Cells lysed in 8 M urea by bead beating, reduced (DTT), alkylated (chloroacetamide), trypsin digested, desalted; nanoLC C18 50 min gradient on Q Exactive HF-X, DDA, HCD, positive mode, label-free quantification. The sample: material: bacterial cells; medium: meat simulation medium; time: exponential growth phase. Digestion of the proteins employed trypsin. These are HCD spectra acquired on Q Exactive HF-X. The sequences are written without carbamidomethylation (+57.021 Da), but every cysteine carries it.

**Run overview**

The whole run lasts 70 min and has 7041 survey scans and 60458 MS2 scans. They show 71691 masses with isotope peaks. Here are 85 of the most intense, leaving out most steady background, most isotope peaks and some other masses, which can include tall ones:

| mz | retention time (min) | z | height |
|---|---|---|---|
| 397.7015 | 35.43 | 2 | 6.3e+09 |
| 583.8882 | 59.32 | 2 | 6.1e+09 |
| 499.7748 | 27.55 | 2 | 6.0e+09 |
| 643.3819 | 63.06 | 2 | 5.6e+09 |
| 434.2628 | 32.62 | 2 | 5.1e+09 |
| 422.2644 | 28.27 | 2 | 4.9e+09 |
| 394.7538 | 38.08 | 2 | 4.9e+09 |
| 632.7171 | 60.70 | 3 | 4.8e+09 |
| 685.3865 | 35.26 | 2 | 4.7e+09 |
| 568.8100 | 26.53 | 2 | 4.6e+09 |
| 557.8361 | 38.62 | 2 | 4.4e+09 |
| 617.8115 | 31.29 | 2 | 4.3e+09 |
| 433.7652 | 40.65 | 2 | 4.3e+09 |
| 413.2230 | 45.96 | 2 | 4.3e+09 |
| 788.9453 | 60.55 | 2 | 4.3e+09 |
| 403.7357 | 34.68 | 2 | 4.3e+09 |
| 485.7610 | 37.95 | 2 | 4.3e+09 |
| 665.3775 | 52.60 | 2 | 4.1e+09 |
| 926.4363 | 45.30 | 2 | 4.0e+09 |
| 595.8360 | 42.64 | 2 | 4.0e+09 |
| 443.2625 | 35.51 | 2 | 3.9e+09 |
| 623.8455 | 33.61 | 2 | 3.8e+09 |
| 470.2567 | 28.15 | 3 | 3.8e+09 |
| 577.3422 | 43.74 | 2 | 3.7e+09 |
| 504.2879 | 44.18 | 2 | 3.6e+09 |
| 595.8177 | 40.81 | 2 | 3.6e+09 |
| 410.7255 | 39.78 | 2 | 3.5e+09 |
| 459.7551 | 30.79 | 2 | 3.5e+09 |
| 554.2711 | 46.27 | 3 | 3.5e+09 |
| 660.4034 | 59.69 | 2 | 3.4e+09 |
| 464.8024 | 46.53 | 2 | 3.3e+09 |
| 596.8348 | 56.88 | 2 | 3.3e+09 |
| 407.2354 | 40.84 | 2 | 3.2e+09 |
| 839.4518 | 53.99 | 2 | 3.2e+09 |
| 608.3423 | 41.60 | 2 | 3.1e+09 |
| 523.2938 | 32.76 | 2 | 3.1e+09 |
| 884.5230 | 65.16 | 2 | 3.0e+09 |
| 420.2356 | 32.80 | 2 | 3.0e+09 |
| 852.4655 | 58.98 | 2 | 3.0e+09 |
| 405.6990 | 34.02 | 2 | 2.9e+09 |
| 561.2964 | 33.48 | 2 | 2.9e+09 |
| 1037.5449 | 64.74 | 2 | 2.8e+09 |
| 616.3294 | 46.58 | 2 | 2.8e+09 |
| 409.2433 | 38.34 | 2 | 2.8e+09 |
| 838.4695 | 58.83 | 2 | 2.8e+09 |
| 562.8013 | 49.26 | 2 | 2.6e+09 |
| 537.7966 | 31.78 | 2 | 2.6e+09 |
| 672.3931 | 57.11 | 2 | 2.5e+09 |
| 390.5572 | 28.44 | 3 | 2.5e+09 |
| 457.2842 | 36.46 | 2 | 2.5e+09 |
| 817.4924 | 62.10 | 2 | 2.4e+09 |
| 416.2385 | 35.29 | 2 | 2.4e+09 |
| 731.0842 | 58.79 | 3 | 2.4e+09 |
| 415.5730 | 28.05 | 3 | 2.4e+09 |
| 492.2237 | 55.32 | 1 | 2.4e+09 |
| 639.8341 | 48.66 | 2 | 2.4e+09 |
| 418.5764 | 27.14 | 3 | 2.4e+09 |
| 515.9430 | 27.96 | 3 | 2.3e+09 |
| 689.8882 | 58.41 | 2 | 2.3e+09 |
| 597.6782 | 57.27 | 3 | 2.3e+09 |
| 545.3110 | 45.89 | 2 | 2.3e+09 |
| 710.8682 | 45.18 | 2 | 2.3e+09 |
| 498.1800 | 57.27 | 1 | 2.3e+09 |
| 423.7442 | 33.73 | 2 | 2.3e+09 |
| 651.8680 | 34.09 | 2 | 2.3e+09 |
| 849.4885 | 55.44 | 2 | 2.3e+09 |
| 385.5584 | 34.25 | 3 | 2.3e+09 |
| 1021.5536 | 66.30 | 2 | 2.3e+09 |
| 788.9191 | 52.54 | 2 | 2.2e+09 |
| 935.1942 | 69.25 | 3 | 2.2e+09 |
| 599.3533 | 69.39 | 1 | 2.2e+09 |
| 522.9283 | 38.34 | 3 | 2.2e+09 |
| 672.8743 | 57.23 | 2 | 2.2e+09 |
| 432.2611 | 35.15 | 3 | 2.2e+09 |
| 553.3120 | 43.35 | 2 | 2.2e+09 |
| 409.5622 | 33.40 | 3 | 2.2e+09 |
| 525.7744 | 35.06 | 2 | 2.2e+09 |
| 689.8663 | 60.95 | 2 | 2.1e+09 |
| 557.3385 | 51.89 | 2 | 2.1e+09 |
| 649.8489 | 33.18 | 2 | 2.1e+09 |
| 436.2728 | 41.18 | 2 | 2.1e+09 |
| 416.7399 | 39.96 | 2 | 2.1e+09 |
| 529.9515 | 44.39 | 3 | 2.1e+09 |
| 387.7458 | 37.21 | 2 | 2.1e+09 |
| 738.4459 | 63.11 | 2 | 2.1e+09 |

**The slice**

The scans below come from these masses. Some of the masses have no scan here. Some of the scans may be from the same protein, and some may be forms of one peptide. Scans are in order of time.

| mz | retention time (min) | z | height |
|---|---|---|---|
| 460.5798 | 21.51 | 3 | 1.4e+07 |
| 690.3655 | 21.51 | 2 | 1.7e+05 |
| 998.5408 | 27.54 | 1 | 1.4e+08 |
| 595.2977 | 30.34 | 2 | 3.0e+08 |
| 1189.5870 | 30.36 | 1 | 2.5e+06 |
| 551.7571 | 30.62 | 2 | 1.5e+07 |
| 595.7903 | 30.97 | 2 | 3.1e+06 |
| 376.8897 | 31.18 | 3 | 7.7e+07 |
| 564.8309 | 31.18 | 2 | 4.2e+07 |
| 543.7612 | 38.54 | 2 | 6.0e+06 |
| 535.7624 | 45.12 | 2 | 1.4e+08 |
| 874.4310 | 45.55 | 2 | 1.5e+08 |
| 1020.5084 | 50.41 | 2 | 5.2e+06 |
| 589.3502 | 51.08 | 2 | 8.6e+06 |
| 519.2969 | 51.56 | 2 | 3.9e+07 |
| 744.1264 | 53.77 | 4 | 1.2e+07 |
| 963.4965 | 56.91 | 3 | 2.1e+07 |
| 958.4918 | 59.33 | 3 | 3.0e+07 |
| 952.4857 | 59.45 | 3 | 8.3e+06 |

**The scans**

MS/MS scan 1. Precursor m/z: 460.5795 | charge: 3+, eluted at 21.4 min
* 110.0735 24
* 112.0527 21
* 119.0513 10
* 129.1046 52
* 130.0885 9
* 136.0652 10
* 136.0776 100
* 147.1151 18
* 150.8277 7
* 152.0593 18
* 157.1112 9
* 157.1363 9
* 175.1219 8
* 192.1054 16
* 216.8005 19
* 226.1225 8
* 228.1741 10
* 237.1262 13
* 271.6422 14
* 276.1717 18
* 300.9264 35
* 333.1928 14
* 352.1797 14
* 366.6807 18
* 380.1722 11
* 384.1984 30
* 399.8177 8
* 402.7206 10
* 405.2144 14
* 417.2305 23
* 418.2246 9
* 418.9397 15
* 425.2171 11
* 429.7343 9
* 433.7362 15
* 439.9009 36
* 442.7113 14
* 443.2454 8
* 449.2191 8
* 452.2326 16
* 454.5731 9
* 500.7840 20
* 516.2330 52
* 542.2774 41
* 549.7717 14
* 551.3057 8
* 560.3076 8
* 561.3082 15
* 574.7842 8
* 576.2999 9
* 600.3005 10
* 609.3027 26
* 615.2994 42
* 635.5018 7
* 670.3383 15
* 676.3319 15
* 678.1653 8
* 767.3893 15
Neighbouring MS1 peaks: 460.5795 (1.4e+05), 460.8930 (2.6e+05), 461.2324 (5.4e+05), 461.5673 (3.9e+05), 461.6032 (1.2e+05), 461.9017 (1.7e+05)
Identified fragments: {"175.1219": "y1+ +R", "333.1928": "y3+ +TG", "561.3082": "y5+ +VE", "676.3319": "y6+ +D", "402.7206": "y7++ +K", "500.7840": "y9++ +PV", "380.1722": "b4+", "576.2999": "b6+ +PV", "157.1112": "y1-H2O+", "443.2454": "y8-H2O++", "560.3076": "y10-H2O++", "352.1797": "a4+", "454.5731": "p-H2O+++", "110.0735": "immonium H"}
Sequences that fit:
  GANHPVKDVETGR (very strong, 99%)
From: Carbamoyl phosphate synthase small chain (pyrAA, A0A1D2JX70)

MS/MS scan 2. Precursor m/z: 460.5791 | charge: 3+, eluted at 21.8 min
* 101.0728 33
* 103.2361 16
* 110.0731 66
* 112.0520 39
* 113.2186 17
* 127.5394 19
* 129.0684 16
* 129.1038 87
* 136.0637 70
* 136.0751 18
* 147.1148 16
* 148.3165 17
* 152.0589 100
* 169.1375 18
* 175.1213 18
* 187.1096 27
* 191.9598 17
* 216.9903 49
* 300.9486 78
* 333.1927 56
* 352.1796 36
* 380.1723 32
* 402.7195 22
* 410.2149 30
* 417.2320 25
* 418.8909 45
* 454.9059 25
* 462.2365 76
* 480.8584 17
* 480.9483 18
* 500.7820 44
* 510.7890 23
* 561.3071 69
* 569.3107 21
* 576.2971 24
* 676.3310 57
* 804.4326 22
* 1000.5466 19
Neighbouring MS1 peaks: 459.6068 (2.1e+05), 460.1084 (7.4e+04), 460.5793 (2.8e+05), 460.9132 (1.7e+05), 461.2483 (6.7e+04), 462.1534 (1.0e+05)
The same precursor as scan 1 and at about the same time. Recurring here: scan 1's b4+, b6+, y1+, y3+, y5+, y6+, y7++ and y9++.
Identified fragments: {"175.1213": "y1+ +R", "333.1927": "y3+ +TG", "462.2365": "y4+ +E", "561.3071": "y5+ +V", "676.3310": "y6+ +D", "804.4326": "y7+ +K", "402.7195": "y7++", "1000.5466": "y9+ +PV", "500.7820": "y9++", "569.3107": "y10++ +H", "129.0684": "b2+ +GA", "380.1723": "b4+ +NH", "576.2971": "b6+ +PV", "410.2149": "b8++ +KD", "101.0728": "a2+", "352.1796": "a4+", "454.9059": "p-NH3+++", "110.0731": "immonium H"}
Sequences that fit:
  GANHPVKDVETGR (very strong, 99%)
From: Carbamoyl phosphate synthase small chain (pyrAA, A0A1D2JX70)

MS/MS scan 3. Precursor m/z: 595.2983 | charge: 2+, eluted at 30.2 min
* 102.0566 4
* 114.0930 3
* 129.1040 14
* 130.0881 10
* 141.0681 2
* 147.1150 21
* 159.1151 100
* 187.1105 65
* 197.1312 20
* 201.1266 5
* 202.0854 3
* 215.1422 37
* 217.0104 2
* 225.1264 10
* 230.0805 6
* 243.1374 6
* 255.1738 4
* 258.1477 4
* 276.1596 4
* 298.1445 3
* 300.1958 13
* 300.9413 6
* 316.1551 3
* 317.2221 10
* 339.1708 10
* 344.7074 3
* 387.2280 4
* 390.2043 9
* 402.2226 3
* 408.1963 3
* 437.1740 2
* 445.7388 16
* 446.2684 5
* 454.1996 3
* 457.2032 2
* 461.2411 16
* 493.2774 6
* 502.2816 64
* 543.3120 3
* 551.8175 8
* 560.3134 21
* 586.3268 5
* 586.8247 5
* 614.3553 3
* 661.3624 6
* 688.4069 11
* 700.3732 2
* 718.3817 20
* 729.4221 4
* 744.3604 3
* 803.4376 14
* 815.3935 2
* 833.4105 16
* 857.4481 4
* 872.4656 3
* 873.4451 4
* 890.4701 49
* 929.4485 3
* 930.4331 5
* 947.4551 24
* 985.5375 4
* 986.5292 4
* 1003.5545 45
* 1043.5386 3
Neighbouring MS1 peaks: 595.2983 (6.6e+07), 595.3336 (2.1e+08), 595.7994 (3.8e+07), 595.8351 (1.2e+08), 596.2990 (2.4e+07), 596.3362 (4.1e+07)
Identified fragments: {"147.1150": "y1+ +K", "317.2221": "y3+ +GL", "446.2684": "y4+ +E", "560.3134": "y5+ +N", "661.3624": "y6+ +T", "718.3817": "y7+ +G", "833.4105": "y8+ +D", "947.4551": "y9+ +N", "243.1374": "b2+ +EL", "129.1040": "y1-H2O+", "130.0881": "y1-NH3+", "300.1958": "y3-NH3+", "700.3732": "y7-H2O+", "815.3935": "y8-H2O+", "929.4485": "y9-H2O+", "930.4331": "y9-NH3+", "225.1264": "b2-H2O+", "339.1708": "b3-H2O+", "454.1996": "b4-H2O+", "102.0566": "a1+", "215.1422": "a2+"}
Sequences that fit:
  ELNDGTNEGLK (very strong, 99%)
From: Carbamoyl phosphate synthase small chain (pyrAA, A0A1D2JX70)

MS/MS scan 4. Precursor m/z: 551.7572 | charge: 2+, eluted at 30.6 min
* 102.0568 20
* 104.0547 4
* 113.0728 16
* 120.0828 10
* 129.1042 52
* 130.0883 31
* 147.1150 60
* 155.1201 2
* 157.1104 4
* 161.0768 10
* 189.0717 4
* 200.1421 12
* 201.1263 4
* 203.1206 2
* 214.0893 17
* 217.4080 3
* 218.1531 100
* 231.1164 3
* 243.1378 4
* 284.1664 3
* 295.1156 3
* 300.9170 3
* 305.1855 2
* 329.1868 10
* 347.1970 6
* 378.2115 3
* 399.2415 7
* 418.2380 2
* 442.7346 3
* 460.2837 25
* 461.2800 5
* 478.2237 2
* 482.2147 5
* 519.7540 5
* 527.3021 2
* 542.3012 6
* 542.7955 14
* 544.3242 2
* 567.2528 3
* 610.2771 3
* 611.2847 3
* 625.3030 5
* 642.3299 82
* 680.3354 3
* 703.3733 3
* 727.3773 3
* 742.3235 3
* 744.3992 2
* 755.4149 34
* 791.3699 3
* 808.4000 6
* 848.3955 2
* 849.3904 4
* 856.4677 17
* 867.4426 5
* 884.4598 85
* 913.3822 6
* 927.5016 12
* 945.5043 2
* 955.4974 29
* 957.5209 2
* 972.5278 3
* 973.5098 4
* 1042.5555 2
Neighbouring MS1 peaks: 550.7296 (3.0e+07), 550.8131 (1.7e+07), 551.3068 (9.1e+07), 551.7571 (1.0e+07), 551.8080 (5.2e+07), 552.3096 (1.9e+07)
Identified fragments: {"147.1150": "y1+ +K", "218.1531": "y2+ +A", "305.1855": "y3+ +S", "567.2528": "y5+ +M(ox)D", "680.3354": "y6+ +L", "808.4000": "y7+ +Q", "478.2237": "y8++ +M(ox)", "295.1156": "b2+ +FM(ox)", "129.1042": "y1-H2O+", "130.0883": "y1-NH3+", "200.1421": "y2-H2O+", "201.1263": "y2-NH3+", "744.3992": "y7-CH4SO+", "791.3699": "y7-NH3+", "231.1164": "b2-CH4SO+", "519.7540": "p-CH4SO++", "104.0547": "immonium M", "120.0828": "immonium F"}
Sequences that fit:
  FM(ox)QLM(ox)DSAK (very strong, 99%)
From: Carbamoyl phosphate synthase small chain (pyrAA, A0A1D2JX70)

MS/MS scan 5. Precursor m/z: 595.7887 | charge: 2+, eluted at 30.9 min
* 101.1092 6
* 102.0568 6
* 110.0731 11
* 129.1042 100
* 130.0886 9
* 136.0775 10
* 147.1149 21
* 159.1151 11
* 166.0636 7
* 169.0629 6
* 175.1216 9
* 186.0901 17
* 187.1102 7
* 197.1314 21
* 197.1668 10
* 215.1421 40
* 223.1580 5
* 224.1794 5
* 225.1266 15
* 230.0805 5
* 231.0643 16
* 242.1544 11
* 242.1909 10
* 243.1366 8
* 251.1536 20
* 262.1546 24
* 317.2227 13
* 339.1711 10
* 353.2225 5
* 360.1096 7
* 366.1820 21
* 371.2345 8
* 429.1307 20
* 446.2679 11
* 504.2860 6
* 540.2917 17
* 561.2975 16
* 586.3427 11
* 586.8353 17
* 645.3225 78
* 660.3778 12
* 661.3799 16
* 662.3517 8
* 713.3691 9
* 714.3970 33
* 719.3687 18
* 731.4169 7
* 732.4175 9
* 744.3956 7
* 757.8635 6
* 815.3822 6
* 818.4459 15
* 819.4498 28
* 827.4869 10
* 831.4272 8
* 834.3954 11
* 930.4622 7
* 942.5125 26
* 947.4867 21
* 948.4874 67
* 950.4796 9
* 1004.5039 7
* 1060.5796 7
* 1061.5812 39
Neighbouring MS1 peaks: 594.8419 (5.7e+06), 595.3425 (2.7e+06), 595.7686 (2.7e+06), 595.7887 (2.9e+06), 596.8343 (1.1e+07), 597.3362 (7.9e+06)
Relative to scan 3, this peptide measures about 0.98 Da heavier. Shared peaks include that scan's b2+, y1+, y3+ and y4+. Shifted by that mass: scan 3's y5+ to 561.2975, y6+ to 662.3517, y7+ to 719.3687, y8+ to 834.3954.
Identified fragments: {"147.1149": "y1+ +K", "317.2227": "y3+ +GL", "446.2679": "y4+ +E", "561.2975": "y5+ +N(deam)", "662.3517": "y6+ +T", "719.3687": "y7+ +G", "834.3954": "y8+ +D", "243.1366": "b2+ +EL", "129.1042": "y1-H2O+", "130.0886": "y1-NH3+", "242.1909": "y2-H2O+", "645.3225": "y6-NH3+", "225.1266": "b2-H2O+", "339.1711": "b3-H2O+", "102.0568": "a1+", "215.1421": "a2+", "101.1092": "immonium K"}
Sequences that fit:
  ELNDGTN(deam)EGLK (very strong, 99%)
From: Carbamoyl phosphate synthase small chain (pyrAA, A0A1D2JX70)

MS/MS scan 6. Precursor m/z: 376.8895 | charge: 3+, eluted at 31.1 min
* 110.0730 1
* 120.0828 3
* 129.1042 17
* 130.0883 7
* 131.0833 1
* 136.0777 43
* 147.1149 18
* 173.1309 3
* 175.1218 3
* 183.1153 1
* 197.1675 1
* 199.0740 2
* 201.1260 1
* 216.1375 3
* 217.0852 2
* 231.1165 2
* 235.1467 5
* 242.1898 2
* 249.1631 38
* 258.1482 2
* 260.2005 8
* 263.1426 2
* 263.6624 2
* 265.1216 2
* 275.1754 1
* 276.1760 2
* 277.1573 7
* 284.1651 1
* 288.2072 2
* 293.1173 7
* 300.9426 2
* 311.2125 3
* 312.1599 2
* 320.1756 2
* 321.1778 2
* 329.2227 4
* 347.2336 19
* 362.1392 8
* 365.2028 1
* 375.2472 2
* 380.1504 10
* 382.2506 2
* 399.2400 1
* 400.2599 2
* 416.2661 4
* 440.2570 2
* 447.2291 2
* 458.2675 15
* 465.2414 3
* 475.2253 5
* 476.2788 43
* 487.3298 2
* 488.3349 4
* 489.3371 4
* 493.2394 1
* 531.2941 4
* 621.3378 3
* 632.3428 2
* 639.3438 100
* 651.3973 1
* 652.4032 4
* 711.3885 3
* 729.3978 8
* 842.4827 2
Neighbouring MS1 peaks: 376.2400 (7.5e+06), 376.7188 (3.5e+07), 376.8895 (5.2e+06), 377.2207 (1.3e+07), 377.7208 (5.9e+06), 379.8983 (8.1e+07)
Identified fragments: {"175.1218": "y1+ +R", "288.2072": "y2+ +I", "416.2661": "y3+ +Q", "531.2941": "y4+ +D", "632.3428": "y5+ +T", "729.3978": "y6+ +P", "365.2028": "y6++", "842.4827": "y7+ +L", "400.2599": "b4+", "249.1631": "b5++ +P", "399.2400": "y3-NH3+", "711.3885": "y6-H2O+", "382.2506": "b4-H2O+", "131.0833": "a2+"}
Sequences that fit:
  ASKLPTDQIR (strong, 90%)
From: Carbamoyl phosphate synthase small chain (pyrAA, A0A1D2JX70)

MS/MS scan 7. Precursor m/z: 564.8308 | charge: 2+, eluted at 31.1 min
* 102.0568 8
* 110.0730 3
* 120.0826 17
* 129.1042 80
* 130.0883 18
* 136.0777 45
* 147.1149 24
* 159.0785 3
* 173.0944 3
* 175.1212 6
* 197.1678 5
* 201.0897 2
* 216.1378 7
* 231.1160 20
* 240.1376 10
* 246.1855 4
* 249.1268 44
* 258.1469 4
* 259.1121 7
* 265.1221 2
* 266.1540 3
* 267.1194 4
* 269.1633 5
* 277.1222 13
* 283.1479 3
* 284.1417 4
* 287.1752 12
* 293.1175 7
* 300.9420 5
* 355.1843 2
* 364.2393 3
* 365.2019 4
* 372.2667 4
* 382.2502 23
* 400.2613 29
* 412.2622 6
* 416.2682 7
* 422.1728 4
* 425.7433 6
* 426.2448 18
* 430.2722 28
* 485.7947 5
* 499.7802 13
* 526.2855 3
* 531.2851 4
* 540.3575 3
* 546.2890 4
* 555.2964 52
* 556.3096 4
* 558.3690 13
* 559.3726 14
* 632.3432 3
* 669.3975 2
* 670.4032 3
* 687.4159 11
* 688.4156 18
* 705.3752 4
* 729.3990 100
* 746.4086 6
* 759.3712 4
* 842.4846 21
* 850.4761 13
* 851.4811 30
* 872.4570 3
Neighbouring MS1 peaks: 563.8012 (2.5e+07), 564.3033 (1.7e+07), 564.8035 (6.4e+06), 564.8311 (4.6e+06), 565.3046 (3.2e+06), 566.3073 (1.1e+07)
Same neutral mass as scan 6, in a different charge state and at about the same time. Shared peaks include that scan's b4+, y1+, y3+, y5+, y6+, y6++ and y7+.
Identified fragments: {"175.1212": "y1+ +R", "416.2682": "y3+ +QI", "632.3432": "y5+ +TD", "729.3990": "y6+ +P", "365.2019": "y6++", "842.4846": "y7+ +L", "485.7947": "y8++ +K", "159.0785": "b2+ +AS", "287.1752": "b3+ +K", "400.2613": "b4+ +L", "269.1633": "b3-H2O+", "382.2502": "b4-H2O+", "372.2667": "a4+"}
Sequences that fit:
  ASKLPTDQIR (very strong, 99%)
From: Carbamoyl phosphate synthase small chain (pyrAA, A0A1D2JX70)
Apparently also in the isolation window: EFYEKPSVK (2+), giving y1+ 147.1149, y2+ 246.1855, b2+ 277.1222, y4+ 430.2722, y5+ 558.3690, y6+ 687.4159, y7+ 850.4761

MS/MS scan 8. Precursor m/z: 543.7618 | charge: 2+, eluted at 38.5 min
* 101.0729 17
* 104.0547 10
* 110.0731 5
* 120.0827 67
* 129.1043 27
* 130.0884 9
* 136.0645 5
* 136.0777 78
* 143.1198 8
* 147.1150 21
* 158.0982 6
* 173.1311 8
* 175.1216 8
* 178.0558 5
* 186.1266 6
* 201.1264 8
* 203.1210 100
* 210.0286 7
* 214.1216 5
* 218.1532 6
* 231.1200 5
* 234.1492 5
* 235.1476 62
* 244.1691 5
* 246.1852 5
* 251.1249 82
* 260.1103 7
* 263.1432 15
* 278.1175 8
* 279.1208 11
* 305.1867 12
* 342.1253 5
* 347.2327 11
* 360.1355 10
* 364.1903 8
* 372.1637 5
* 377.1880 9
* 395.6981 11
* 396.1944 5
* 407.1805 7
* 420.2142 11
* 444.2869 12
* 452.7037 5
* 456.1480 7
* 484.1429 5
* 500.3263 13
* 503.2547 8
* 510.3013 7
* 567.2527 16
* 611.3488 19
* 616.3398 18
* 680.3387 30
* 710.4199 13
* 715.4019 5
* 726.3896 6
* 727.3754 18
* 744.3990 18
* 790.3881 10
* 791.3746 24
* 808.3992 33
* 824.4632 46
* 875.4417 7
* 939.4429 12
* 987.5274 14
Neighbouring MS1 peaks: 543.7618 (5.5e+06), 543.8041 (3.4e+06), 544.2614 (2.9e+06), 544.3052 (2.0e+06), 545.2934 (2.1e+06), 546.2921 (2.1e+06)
Compared with scan 4, this peptide measures about 15.99 Da lighter. Recurring here: that scan's y1+, y2+, y3+, y5+, y6+ and y7+. Shifted by that mass: scan 4's b2+ to 279.1208.
Identified fragments: {"147.1150": "y1+ +K", "218.1532": "y2+ +A", "305.1867": "y3+ +S", "420.2142": "y4+ +D", "567.2527": "y5+ +M(ox)", "680.3387": "y6+ +L", "808.3992": "y7+ +Q", "939.4429": "y8+ +M", "279.1208": "b2+ +FM", "407.1805": "b3+ +Q", "129.1043": "y1-H2O+", "130.0884": "y1-NH3+", "201.1264": "y2-NH3+", "503.2547": "y5-CH4SO+", "616.3398": "y6-CH4SO+", "744.3990": "y7-CH4SO+", "790.3881": "y7-H2O+", "791.3746": "y7-NH3+", "395.6981": "y7-H2O++", "396.1944": "y7-NH3++", "875.4417": "y8-CH4SO+", "251.1249": "a2+", "101.0729": "immonium Q", "104.0547": "immonium M", "120.0827": "immonium F"}
Sequences that fit:
  FMQLM(ox)DSAK (very strong, 99%)
From: Carbamoyl phosphate synthase small chain (pyrAA, A0A1D2JX70)

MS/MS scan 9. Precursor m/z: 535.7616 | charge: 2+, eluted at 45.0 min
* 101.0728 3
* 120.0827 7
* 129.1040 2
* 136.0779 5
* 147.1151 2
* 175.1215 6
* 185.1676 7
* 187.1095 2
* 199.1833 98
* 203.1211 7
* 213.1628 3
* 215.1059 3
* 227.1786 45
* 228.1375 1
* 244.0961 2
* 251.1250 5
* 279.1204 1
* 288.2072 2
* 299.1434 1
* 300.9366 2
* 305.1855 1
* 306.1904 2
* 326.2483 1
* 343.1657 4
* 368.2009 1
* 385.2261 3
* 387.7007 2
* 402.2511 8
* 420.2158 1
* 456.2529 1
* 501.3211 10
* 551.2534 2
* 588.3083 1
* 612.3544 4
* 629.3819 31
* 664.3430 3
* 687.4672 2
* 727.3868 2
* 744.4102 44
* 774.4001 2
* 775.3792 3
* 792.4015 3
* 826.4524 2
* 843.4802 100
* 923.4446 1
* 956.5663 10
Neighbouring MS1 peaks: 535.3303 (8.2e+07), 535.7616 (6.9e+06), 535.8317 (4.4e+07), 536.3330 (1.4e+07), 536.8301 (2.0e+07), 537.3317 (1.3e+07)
Against scan 8, this peptide measures about 16.00 Da lighter. Shared peaks include that scan's b2+, y1+, y3+ and y4+. Moved by the same mass: scan 8's y5+ to 551.2534, y6+ to 664.3430, y7+ to 792.4015, y8+ to 923.4446.
Identified fragments: {"147.1151": "y1+ +K", "305.1855": "y3+ +SA", "420.2158": "y4+ +D", "551.2534": "y5+ +M", "664.3430": "y6+ +L", "792.4015": "y7+ +Q", "923.4446": "y8+ +M", "279.1204": "b2+ +FM", "129.1040": "y1-H2O+", "774.4001": "y7-H2O+", "775.3792": "y7-NH3+", "387.7007": "y7-H2O++", "251.1250": "a2+", "101.0728": "immonium Q", "120.0827": "immonium F"}
Sequences that fit:
  FMQLMDSAK (strong, 90%)
From: Carbamoyl phosphate synthase small chain (pyrAA, A0A1D2JX70)

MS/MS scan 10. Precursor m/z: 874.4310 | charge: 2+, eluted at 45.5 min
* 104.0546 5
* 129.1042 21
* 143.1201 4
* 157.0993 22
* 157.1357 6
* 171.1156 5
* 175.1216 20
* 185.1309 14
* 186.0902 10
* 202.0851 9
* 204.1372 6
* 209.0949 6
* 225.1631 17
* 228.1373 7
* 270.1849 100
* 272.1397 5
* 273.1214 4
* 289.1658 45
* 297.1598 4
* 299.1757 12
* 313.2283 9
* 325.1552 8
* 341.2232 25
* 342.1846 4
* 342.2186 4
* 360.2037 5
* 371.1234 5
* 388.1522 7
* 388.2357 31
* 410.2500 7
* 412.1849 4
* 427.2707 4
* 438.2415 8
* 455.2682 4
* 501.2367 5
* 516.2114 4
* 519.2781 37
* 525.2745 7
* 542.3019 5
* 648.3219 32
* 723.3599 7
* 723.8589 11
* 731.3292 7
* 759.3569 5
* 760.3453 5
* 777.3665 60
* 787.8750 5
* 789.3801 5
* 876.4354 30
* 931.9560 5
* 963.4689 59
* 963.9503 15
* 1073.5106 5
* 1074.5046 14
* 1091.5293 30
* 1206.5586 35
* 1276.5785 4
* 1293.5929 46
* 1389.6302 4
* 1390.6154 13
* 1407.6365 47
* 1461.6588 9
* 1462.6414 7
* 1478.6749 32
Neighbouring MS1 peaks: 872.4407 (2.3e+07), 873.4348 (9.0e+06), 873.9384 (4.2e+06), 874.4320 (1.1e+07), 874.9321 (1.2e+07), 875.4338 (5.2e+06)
Identified fragments: {"175.1216": "y1+ +R", "289.1658": "y2+ +N", "388.2357": "y3+ +V", "519.2781": "y4+ +M", "648.3219": "y5+ +E", "777.3665": "y6+ +E", "876.4354": "y7+ +V", "963.4689": "y8+ +S", "1091.5293": "y9+ +Q", "1206.5586": "y10+ +D", "1293.5929": "y11+ +S", "1407.6365": "y12+ +N", "1478.6749": "y13+ +A", "157.0993": "b2+ +GV", "270.1849": "b3+ +I", "341.2232": "b4+ +A", "455.2682": "b5+ +N", "542.3019": "b6+ +S", "272.1397": "y2-NH3+", "759.3569": "y6-H2O+", "760.3453": "y6-NH3+", "1073.5106": "y9-H2O+", "1074.5046": "y9-NH3+", "1389.6302": "y12-H2O+", "1390.6154": "y12-NH3+", "1461.6588": "y13-NH3+", "731.3292": "y13-NH3++", "787.8750": "y14-NH3++", "438.2415": "b5-NH3+", "525.2745": "b6-NH3+", "129.1042": "a2+", "313.2283": "a4+", "427.2707": "a5+", "157.1357": "IA-CO internal", "185.1309": "IA internal", "186.0902": "AN internal", "202.0851": "NS internal", "273.1214": "ANS internal", "299.1757": "IAN internal", "388.1522": "ANSD internal", "104.0546": "immonium M"}
Sequences that fit:
  GVIANSDQSVEEMVNR (very strong, 99%)
From: Carbamoyl phosphate synthase small chain (pyrAA, A0A1D2JX70)

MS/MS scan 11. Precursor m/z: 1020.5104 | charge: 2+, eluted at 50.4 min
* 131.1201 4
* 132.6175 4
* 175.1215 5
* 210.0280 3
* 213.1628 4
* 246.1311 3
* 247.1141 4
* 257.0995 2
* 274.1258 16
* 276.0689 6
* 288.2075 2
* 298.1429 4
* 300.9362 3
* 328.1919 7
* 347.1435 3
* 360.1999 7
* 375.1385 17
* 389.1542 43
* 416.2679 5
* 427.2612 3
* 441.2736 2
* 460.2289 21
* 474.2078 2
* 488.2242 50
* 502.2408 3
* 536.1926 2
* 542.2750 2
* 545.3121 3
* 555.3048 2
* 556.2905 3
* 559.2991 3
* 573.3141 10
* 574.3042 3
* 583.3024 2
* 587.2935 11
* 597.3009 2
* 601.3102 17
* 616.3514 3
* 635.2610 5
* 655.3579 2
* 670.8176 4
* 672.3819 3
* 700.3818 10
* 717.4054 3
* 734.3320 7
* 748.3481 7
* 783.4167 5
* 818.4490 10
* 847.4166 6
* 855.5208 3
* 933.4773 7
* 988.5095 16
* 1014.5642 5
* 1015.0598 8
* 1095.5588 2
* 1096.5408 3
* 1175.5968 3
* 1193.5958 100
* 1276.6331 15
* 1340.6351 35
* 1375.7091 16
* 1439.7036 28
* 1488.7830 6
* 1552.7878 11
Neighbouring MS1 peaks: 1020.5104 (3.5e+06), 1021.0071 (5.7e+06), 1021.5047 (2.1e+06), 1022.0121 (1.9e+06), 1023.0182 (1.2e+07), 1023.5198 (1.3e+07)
Identified fragments: {"175.1215": "y1+ +R", "288.2075": "y2+ +I", "416.2679": "y3+ +Q", "545.3121": "y4+ +E", "616.3514": "y5+ +A", "717.4054": "y6+ +T", "818.4490": "y7+ +T", "933.4773": "y8+ +D", "1096.5408": "y9+ +Y", "1193.5958": "y10+ +P", "597.3009": "y10++", "1340.6351": "y11+ +M(ox)", "670.8176": "y11++", "1439.7036": "y12+ +V", "1552.7878": "y13+ +I", "274.1258": "b2+ +LC", "389.1542": "b3+ +D", "488.2242": "b4+ +V", "601.3102": "b5+ +I", "700.3818": "b6+ +V", "847.4166": "b7+ +M(ox)", "1276.6331": "y11-CH4SO+", "1375.7091": "y12-CH4SO+", "1488.7830": "y13-CH4SO+", "583.3024": "b5-H2O+", "783.4167": "b7-CH4SO+", "246.1311": "a2+", "460.2289": "a4+", "573.3141": "a5+", "672.3819": "a6+", "988.5095": "p-CH4SO++", "213.1628": "VI internal", "247.1141": "VM(ox) internal", "276.0689": "CD internal", "328.1919": "DVI internal", "360.1999": "IVM(ox) internal", "375.1385": "CDV internal", "427.2612": "DVIV internal"}
Sequences that fit:
  LCDVIVM(ox)PYDTTAEQIR (very strong, 99%)
From: Carbamoyl phosphate synthase small chain (pyrAA, A0A1D2JX70)

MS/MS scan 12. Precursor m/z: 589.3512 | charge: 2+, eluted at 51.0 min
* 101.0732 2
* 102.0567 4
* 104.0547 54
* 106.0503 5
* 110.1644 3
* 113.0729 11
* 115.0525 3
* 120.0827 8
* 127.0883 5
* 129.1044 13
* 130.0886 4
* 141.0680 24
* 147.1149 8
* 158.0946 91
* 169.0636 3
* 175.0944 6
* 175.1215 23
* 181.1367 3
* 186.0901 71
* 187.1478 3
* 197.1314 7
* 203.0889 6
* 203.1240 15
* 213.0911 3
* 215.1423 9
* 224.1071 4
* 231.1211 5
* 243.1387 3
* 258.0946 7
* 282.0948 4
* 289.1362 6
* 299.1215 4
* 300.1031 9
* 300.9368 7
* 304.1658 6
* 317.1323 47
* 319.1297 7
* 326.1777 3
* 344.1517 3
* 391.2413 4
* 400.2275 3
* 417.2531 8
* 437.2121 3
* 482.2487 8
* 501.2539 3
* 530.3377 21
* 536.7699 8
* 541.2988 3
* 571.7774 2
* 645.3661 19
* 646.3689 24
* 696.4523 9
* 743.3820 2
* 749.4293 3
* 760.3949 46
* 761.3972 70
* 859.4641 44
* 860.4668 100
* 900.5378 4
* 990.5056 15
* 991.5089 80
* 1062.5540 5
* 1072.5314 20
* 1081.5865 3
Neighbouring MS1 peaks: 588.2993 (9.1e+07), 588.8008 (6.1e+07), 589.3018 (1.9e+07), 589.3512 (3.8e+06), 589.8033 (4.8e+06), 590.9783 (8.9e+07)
Identified fragments: {"147.1149": "y1+ +K", "482.2487": "y4+ +FGM", "696.4523": "b6+", "900.5378": "b8+ +FG", "130.0886": "y1-NH3+", "104.0547": "immonium M", "120.0827": "immonium F"}
Sequences that fit:
  RVVLIDFGMK (strong, 85%)
From: Carbamoyl phosphate synthase small chain (pyrAA, A0A1D2JX70)

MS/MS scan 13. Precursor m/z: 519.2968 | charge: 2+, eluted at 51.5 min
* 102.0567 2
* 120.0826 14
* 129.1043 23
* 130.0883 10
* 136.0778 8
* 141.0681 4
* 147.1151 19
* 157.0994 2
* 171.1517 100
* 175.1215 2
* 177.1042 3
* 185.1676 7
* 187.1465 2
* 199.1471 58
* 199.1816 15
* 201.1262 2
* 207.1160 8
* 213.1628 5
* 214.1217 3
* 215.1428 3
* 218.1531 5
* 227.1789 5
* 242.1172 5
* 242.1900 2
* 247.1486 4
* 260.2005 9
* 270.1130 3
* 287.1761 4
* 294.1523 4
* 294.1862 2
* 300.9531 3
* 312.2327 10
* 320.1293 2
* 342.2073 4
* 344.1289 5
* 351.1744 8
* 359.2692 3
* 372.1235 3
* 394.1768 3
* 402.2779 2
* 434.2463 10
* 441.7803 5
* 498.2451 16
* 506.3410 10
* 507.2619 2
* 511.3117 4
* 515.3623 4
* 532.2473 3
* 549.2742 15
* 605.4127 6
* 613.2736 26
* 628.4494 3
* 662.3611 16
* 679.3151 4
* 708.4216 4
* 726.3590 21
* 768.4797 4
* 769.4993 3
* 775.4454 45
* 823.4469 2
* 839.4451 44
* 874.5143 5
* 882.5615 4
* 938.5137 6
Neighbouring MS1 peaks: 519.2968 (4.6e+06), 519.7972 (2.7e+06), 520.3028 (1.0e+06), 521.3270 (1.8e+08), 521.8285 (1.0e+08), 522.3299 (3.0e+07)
Identified fragments: {"147.1151": "y1+ +K", "294.1523": "y2+ +M(ox)", "351.1744": "y3+ +G", "498.2451": "y4+ +F", "613.2736": "y5+ +D", "726.3590": "y6+ +I", "839.4451": "y7+ +L", "938.5137": "y8+ +V", "199.1471": "b2+ +VV", "312.2327": "b3+ +L", "129.1043": "y1-H2O+", "130.0883": "y1-NH3+", "287.1761": "y3-CH4SO+", "434.2463": "y4-CH4SO+", "549.2742": "y5-CH4SO+", "662.3611": "y6-CH4SO+", "775.4454": "y7-CH4SO+", "874.5143": "y8-CH4SO+", "171.1517": "a2+", "185.1676": "VL-CO internal", "199.1816": "LI-CO internal", "213.1628": "VL internal", "227.1789": "LI internal", "320.1293": "DFG internal", "342.2073": "LID internal", "120.0826": "immonium F"}
Sequences that fit:
  VVLIDFGM(ox)K (very strong, 99%)
From: Carbamoyl phosphate synthase small chain (pyrAA, A0A1D2JX70)

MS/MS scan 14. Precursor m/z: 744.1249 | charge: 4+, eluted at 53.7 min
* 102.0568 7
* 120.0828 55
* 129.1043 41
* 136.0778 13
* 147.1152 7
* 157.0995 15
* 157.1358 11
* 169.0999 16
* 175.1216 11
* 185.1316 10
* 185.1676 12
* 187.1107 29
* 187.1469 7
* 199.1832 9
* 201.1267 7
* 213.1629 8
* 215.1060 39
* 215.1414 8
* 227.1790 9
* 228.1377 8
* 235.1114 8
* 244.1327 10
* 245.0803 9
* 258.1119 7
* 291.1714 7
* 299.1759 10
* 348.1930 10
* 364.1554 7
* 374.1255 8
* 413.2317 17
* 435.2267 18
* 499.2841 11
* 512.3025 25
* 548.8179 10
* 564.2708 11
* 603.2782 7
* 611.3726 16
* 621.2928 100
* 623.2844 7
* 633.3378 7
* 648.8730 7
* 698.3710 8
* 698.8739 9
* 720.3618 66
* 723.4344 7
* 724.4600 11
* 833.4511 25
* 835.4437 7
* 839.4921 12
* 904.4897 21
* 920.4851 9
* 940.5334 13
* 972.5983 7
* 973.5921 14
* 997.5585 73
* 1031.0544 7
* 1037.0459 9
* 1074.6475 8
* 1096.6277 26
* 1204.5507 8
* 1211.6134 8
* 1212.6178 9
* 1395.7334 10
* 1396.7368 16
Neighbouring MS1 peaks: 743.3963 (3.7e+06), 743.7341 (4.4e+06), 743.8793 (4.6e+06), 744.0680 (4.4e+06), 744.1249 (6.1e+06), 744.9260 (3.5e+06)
Identified fragments: {"175.1216": "y1+ +R", "413.2317": "y3+ +TH", "512.3025": "y4+ +V", "611.3726": "y5+ +V", "724.4600": "y6+ +L", "839.4921": "y7+ +D", "940.5334": "y8+ +T", "997.5585": "y9+ +G", "499.2841": "y9++", "1096.6277": "y10+ +V", "548.8179": "y10++", "648.8730": "y12++ +SL", "835.4437": "y15++ +DEE", "920.4851": "y17++ +AV", "215.1060": "b2+ +VD", "1204.5507": "b11+", "187.1107": "a2+", "364.1554": "DFT internal", "374.1255": "DEE internal", "102.0568": "immonium E", "120.0828": "immonium F"}
Sequences that fit:
  VDFTSQNHGFAVDEESLVGTDLVVTHR selected as M+1 (weak, 55%)
  VDFTSQN(deam)HGFAVDEESLVGTDLVVTHR (very weak, 25%)
  VDFTSQ(deam)NHGFAVDEESLVGTDLVVTHR (very weak, 5%)
Either deamidation, or the instrument picked a heavier isotope.
From: Carbamoyl phosphate synthase small chain (pyrAA, A0A1D2JX70)

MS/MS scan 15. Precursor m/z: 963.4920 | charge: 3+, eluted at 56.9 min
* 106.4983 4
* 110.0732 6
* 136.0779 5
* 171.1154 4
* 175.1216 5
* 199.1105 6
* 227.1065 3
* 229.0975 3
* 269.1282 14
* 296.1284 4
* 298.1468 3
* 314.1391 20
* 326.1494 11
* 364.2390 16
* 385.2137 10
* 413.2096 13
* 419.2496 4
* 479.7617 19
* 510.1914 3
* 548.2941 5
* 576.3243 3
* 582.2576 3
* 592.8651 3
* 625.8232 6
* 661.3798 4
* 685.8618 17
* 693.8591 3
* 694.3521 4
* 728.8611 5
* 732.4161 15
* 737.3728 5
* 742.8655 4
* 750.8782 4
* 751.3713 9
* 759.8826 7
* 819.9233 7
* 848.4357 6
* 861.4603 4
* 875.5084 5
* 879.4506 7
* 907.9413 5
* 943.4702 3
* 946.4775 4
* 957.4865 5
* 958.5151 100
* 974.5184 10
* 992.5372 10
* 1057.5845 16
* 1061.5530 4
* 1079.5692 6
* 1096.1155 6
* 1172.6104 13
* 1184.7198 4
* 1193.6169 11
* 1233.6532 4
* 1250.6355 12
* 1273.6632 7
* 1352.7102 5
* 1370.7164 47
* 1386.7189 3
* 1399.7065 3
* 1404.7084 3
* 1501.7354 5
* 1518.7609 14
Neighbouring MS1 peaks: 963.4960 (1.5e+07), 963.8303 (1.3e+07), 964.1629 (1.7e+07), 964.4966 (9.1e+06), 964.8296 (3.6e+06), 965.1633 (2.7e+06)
Identified fragments: {"175.1216": "y1+ +R", "419.2496": "y3+ +MI", "548.2941": "y4+ +E", "661.3798": "y5+ +L", "861.4603": "y7+ +EA", "958.5151": "y8+ +P", "479.7617": "y8++", "1057.5845": "y9+ +V", "1172.6104": "y10+ +D", "1273.6632": "y11+ +T", "1370.7164": "y12+ +P", "685.8618": "y12++", "819.9233": "y15++ +PGN", "848.4357": "y16++ +G", "364.2390": "b3+ +LLH", "576.3243": "b5+ +PD", "732.4161": "b7+ +GV", "879.4506": "b8+ +M(ox)", "992.5372": "b9+ +L", "1079.5692": "b10+ +S", "1193.6169": "b11+ +N", "1250.6355": "b12+ +G", "625.8232": "b12++", "1404.7084": "b14+ +PG", "1518.7609": "b15+ +N", "759.8826": "b15++", "1352.7102": "y12-H2O+", "974.5184": "b9-H2O+", "1061.5530": "b10-H2O+", "693.8591": "b14-H2O++", "694.3521": "b14-NH3++", "1501.7354": "b15-NH3+", "750.8782": "b15-H2O++", "751.3713": "b15-NH3++", "907.9413": "b18-NH3++", "957.4865": "p-H2O+++", "171.1154": "PT-CO internal", "199.1105": "PT internal", "227.1065": "PE internal", "269.1282": "NGP internal", "296.1284": "PTD-H2O internal", "314.1391": "PTD internal", "326.1494": "NGPG internal", "413.2096": "PTDV internal", "582.2576": "PGNPTD internal", "110.0732": "immonium H"}
Sequences that fit:
  LLHPDGVM(ox)LSNGPGNPTDVPEALEMIR (very strong, 99%)
From: Carbamoyl phosphate synthase small chain (pyrAA, A0A1D2JX70)

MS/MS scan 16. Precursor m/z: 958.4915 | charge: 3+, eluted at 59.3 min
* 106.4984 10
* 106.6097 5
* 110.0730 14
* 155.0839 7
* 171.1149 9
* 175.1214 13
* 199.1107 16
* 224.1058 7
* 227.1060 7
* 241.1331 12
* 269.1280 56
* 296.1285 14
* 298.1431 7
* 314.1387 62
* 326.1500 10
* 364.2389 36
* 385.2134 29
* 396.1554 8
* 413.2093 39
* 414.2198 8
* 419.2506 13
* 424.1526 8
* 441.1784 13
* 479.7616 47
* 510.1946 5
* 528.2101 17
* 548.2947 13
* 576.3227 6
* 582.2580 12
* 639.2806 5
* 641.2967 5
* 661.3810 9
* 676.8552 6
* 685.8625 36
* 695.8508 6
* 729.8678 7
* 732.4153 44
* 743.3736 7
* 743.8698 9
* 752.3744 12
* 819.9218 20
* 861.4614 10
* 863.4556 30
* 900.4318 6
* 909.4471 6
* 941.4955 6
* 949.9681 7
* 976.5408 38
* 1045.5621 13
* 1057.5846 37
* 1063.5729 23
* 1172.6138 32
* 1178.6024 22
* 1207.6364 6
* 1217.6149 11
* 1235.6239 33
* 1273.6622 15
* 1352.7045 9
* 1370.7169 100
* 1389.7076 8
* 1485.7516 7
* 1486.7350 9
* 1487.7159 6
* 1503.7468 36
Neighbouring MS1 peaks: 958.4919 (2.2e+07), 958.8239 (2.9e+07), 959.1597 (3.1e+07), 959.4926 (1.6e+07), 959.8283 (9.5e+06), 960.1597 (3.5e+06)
Against scan 15, this peptide measures about 15.00 Da lighter. Shared peaks include scan 15's y7+, y8++, y9+, y10+, y11+, y12+, y12++ and y15++. Shifted by that mass, divided by the ion's charge: that scan's b11+ to 1178.6024, b12+ to 1235.6239, b14+ to 1389.7076, b15+ to 1503.7468, b15++ to 752.3744.
Identified fragments: {"175.1214": "y1+ +R", "419.2506": "y3+ +MI", "548.2947": "y4+ +E", "661.3810": "y5+ +L", "861.4614": "y7+ +EA", "479.7616": "y8++ +P", "1057.5846": "y9+ +V", "1172.6138": "y10+ +D", "1273.6622": "y11+ +T", "1370.7169": "y12+ +P", "685.8625": "y12++", "819.9218": "y15++ +PGN", "364.2389": "b3+ +LLH", "576.3227": "b5+ +PD", "732.4153": "b7+ +GV", "863.4556": "b8+ +M", "976.5408": "b9+ +L", "1063.5729": "b10+ +S", "1178.6024": "b11+ +N(deam)", "1235.6239": "b12+ +G", "1389.7076": "b14+ +PG", "1503.7468": "b15+ +N", "752.3744": "b15++", "941.4955": "y8-NH3+", "1352.7045": "y12-H2O+", "676.8552": "y12-H2O++", "1045.5621": "b10-H2O+", "1217.6149": "b12-H2O+", "743.3736": "b15-H2O++", "743.8698": "b15-NH3++", "900.4318": "b18-NH3++", "949.9681": "b19-NH3++", "1207.6364": "a12+", "155.0839": "GP internal", "171.1149": "PT-CO internal", "199.1107": "PT internal", "227.1060": "PE internal", "269.1280": "PGN internal", "296.1285": "PTD-H2O internal", "298.1431": "PEA internal", "314.1387": "PTD internal", "326.1500": "GPGN internal", "413.2093": "PTDV internal", "582.2580": "PGNPTD internal", "110.0730": "immonium H"}
Sequences that fit:
  LLHPDGVMLSN(deam)GPGNPTDVPEALEMIR (very strong, 99%)
From: Carbamoyl phosphate synthase small chain (pyrAA, A0A1D2JX70)

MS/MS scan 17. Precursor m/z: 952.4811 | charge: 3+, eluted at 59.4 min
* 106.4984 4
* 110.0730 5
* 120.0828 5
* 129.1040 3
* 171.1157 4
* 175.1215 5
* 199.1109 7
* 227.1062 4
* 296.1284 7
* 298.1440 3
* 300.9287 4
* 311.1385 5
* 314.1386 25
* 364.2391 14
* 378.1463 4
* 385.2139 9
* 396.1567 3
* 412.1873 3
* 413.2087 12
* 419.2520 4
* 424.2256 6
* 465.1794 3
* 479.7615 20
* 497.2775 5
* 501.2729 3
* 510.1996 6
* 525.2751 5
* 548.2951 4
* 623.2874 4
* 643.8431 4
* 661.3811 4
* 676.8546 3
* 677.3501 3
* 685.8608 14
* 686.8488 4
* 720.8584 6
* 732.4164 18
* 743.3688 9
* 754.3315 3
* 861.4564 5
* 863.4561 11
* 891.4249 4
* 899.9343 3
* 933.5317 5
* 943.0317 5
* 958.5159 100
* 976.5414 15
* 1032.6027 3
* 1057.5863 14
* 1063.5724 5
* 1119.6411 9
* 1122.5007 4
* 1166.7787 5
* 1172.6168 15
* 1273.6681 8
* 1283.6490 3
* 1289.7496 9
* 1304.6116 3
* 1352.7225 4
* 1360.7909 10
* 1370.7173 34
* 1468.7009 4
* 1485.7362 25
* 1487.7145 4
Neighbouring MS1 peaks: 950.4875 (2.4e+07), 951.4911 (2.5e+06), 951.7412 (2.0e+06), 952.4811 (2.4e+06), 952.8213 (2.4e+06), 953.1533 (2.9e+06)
Identified fragments: {"175.1215": "y1+ +R", "419.2520": "y3+ +MI", "548.2951": "y4+ +E", "661.3811": "y5+ +L", "861.4564": "y7+ +EA", "958.5159": "y8+ +P", "479.7615": "y8++", "1057.5863": "y9+ +V", "1172.6168": "y10+ +D", "1273.6681": "y11+ +T", "1370.7173": "y12+ +P", "685.8608": "y12++", "364.2391": "b3+ +LLH", "732.4164": "b7+", "863.4561": "b8+ +M", "976.5414": "b9+ +L", "1063.5724": "b10+ +S", "1485.7362": "b15+", "743.3688": "b15++", "899.9343": "b18++ +PTD", "1352.7225": "y12-H2O+", "676.8546": "y12-H2O++", "677.3501": "y12-NH3++", "1468.7009": "b15-NH3+", "891.4249": "b18-NH3++", "171.1157": "PT-CO internal", "199.1109": "PT internal", "227.1062": "PE internal", "296.1284": "N(-nh3)PT internal", "298.1440": "PEA internal", "314.1386": "PTD internal", "413.2087": "PTDV internal", "110.0730": "immonium H"}
Sequences that fit:
  LLHPDGVMLSNGPGN(-nh3)PTDVPEALEMIR (very weak, 20%)
  LLHPDGVMLSN(-nh3)GPGNPTDVPEALEMIR (very weak, 20%)
Localization is not certain.
From: Carbamoyl phosphate synthase small chain (pyrAA, A0A1D2JX70), if the peptide is right

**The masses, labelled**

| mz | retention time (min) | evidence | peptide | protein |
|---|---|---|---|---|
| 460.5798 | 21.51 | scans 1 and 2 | GANHPVKDVETGR | pyrAA |
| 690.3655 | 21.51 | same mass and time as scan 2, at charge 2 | GANHPVKDVETGR | pyrAA |
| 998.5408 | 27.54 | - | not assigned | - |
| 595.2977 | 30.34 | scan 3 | ELNDGTNEGLK | pyrAA |
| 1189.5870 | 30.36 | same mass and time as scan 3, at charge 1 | ELNDGTNEGLK | pyrAA |
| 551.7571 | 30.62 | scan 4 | FM(ox)QLM(ox)DSAK | pyrAA |
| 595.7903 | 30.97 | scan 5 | ELNDGTN(deam)EGLK | pyrAA |
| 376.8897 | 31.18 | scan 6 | ASKLPTDQIR | pyrAA |
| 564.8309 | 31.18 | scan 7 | ASKLPTDQIR | pyrAA |
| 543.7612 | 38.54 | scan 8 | FMQLM(ox)DSAK | pyrAA |
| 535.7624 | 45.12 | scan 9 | FMQLMDSAK | pyrAA |
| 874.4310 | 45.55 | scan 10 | GVIANSDQSVEEMVNR | pyrAA |
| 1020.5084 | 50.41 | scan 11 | LCDVIVM(ox)PYDTTAEQIR | pyrAA |
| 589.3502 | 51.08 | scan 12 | RVVLIDFGMK | pyrAA |
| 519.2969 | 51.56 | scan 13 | VVLIDFGM(ox)K | pyrAA |
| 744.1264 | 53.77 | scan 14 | VDFTSQNHGFAVDEESLVGTDLVVTHR selected as M+1 (uncertain) | pyrAA |
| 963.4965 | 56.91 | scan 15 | LLHPDGVM(ox)LSNGPGNPTDVPEALEMIR | pyrAA |
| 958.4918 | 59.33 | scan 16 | LLHPDGVMLSN(deam)GPGNPTDVPEALEMIR | pyrAA |
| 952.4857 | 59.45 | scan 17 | LLHPDGVMLSNGPGN(-nh3)PTDVPEALEMIR (only a guess) | pyrAA, if the peptide is right |

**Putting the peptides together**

- Scans 1, 2, 3, 4, 5, 6, 7, 8, 9, 10, 11, 12, 13, 14, 15 and 16: 10 peptides of Carbamoyl phosphate synthase small chain (pyrAA, A0A1D2JX70). These scans cover residues 129-144, 147-156, 172-181, 192-235, 270-320 and 349-357 of its 363 residues. Scan 17 may belong here too.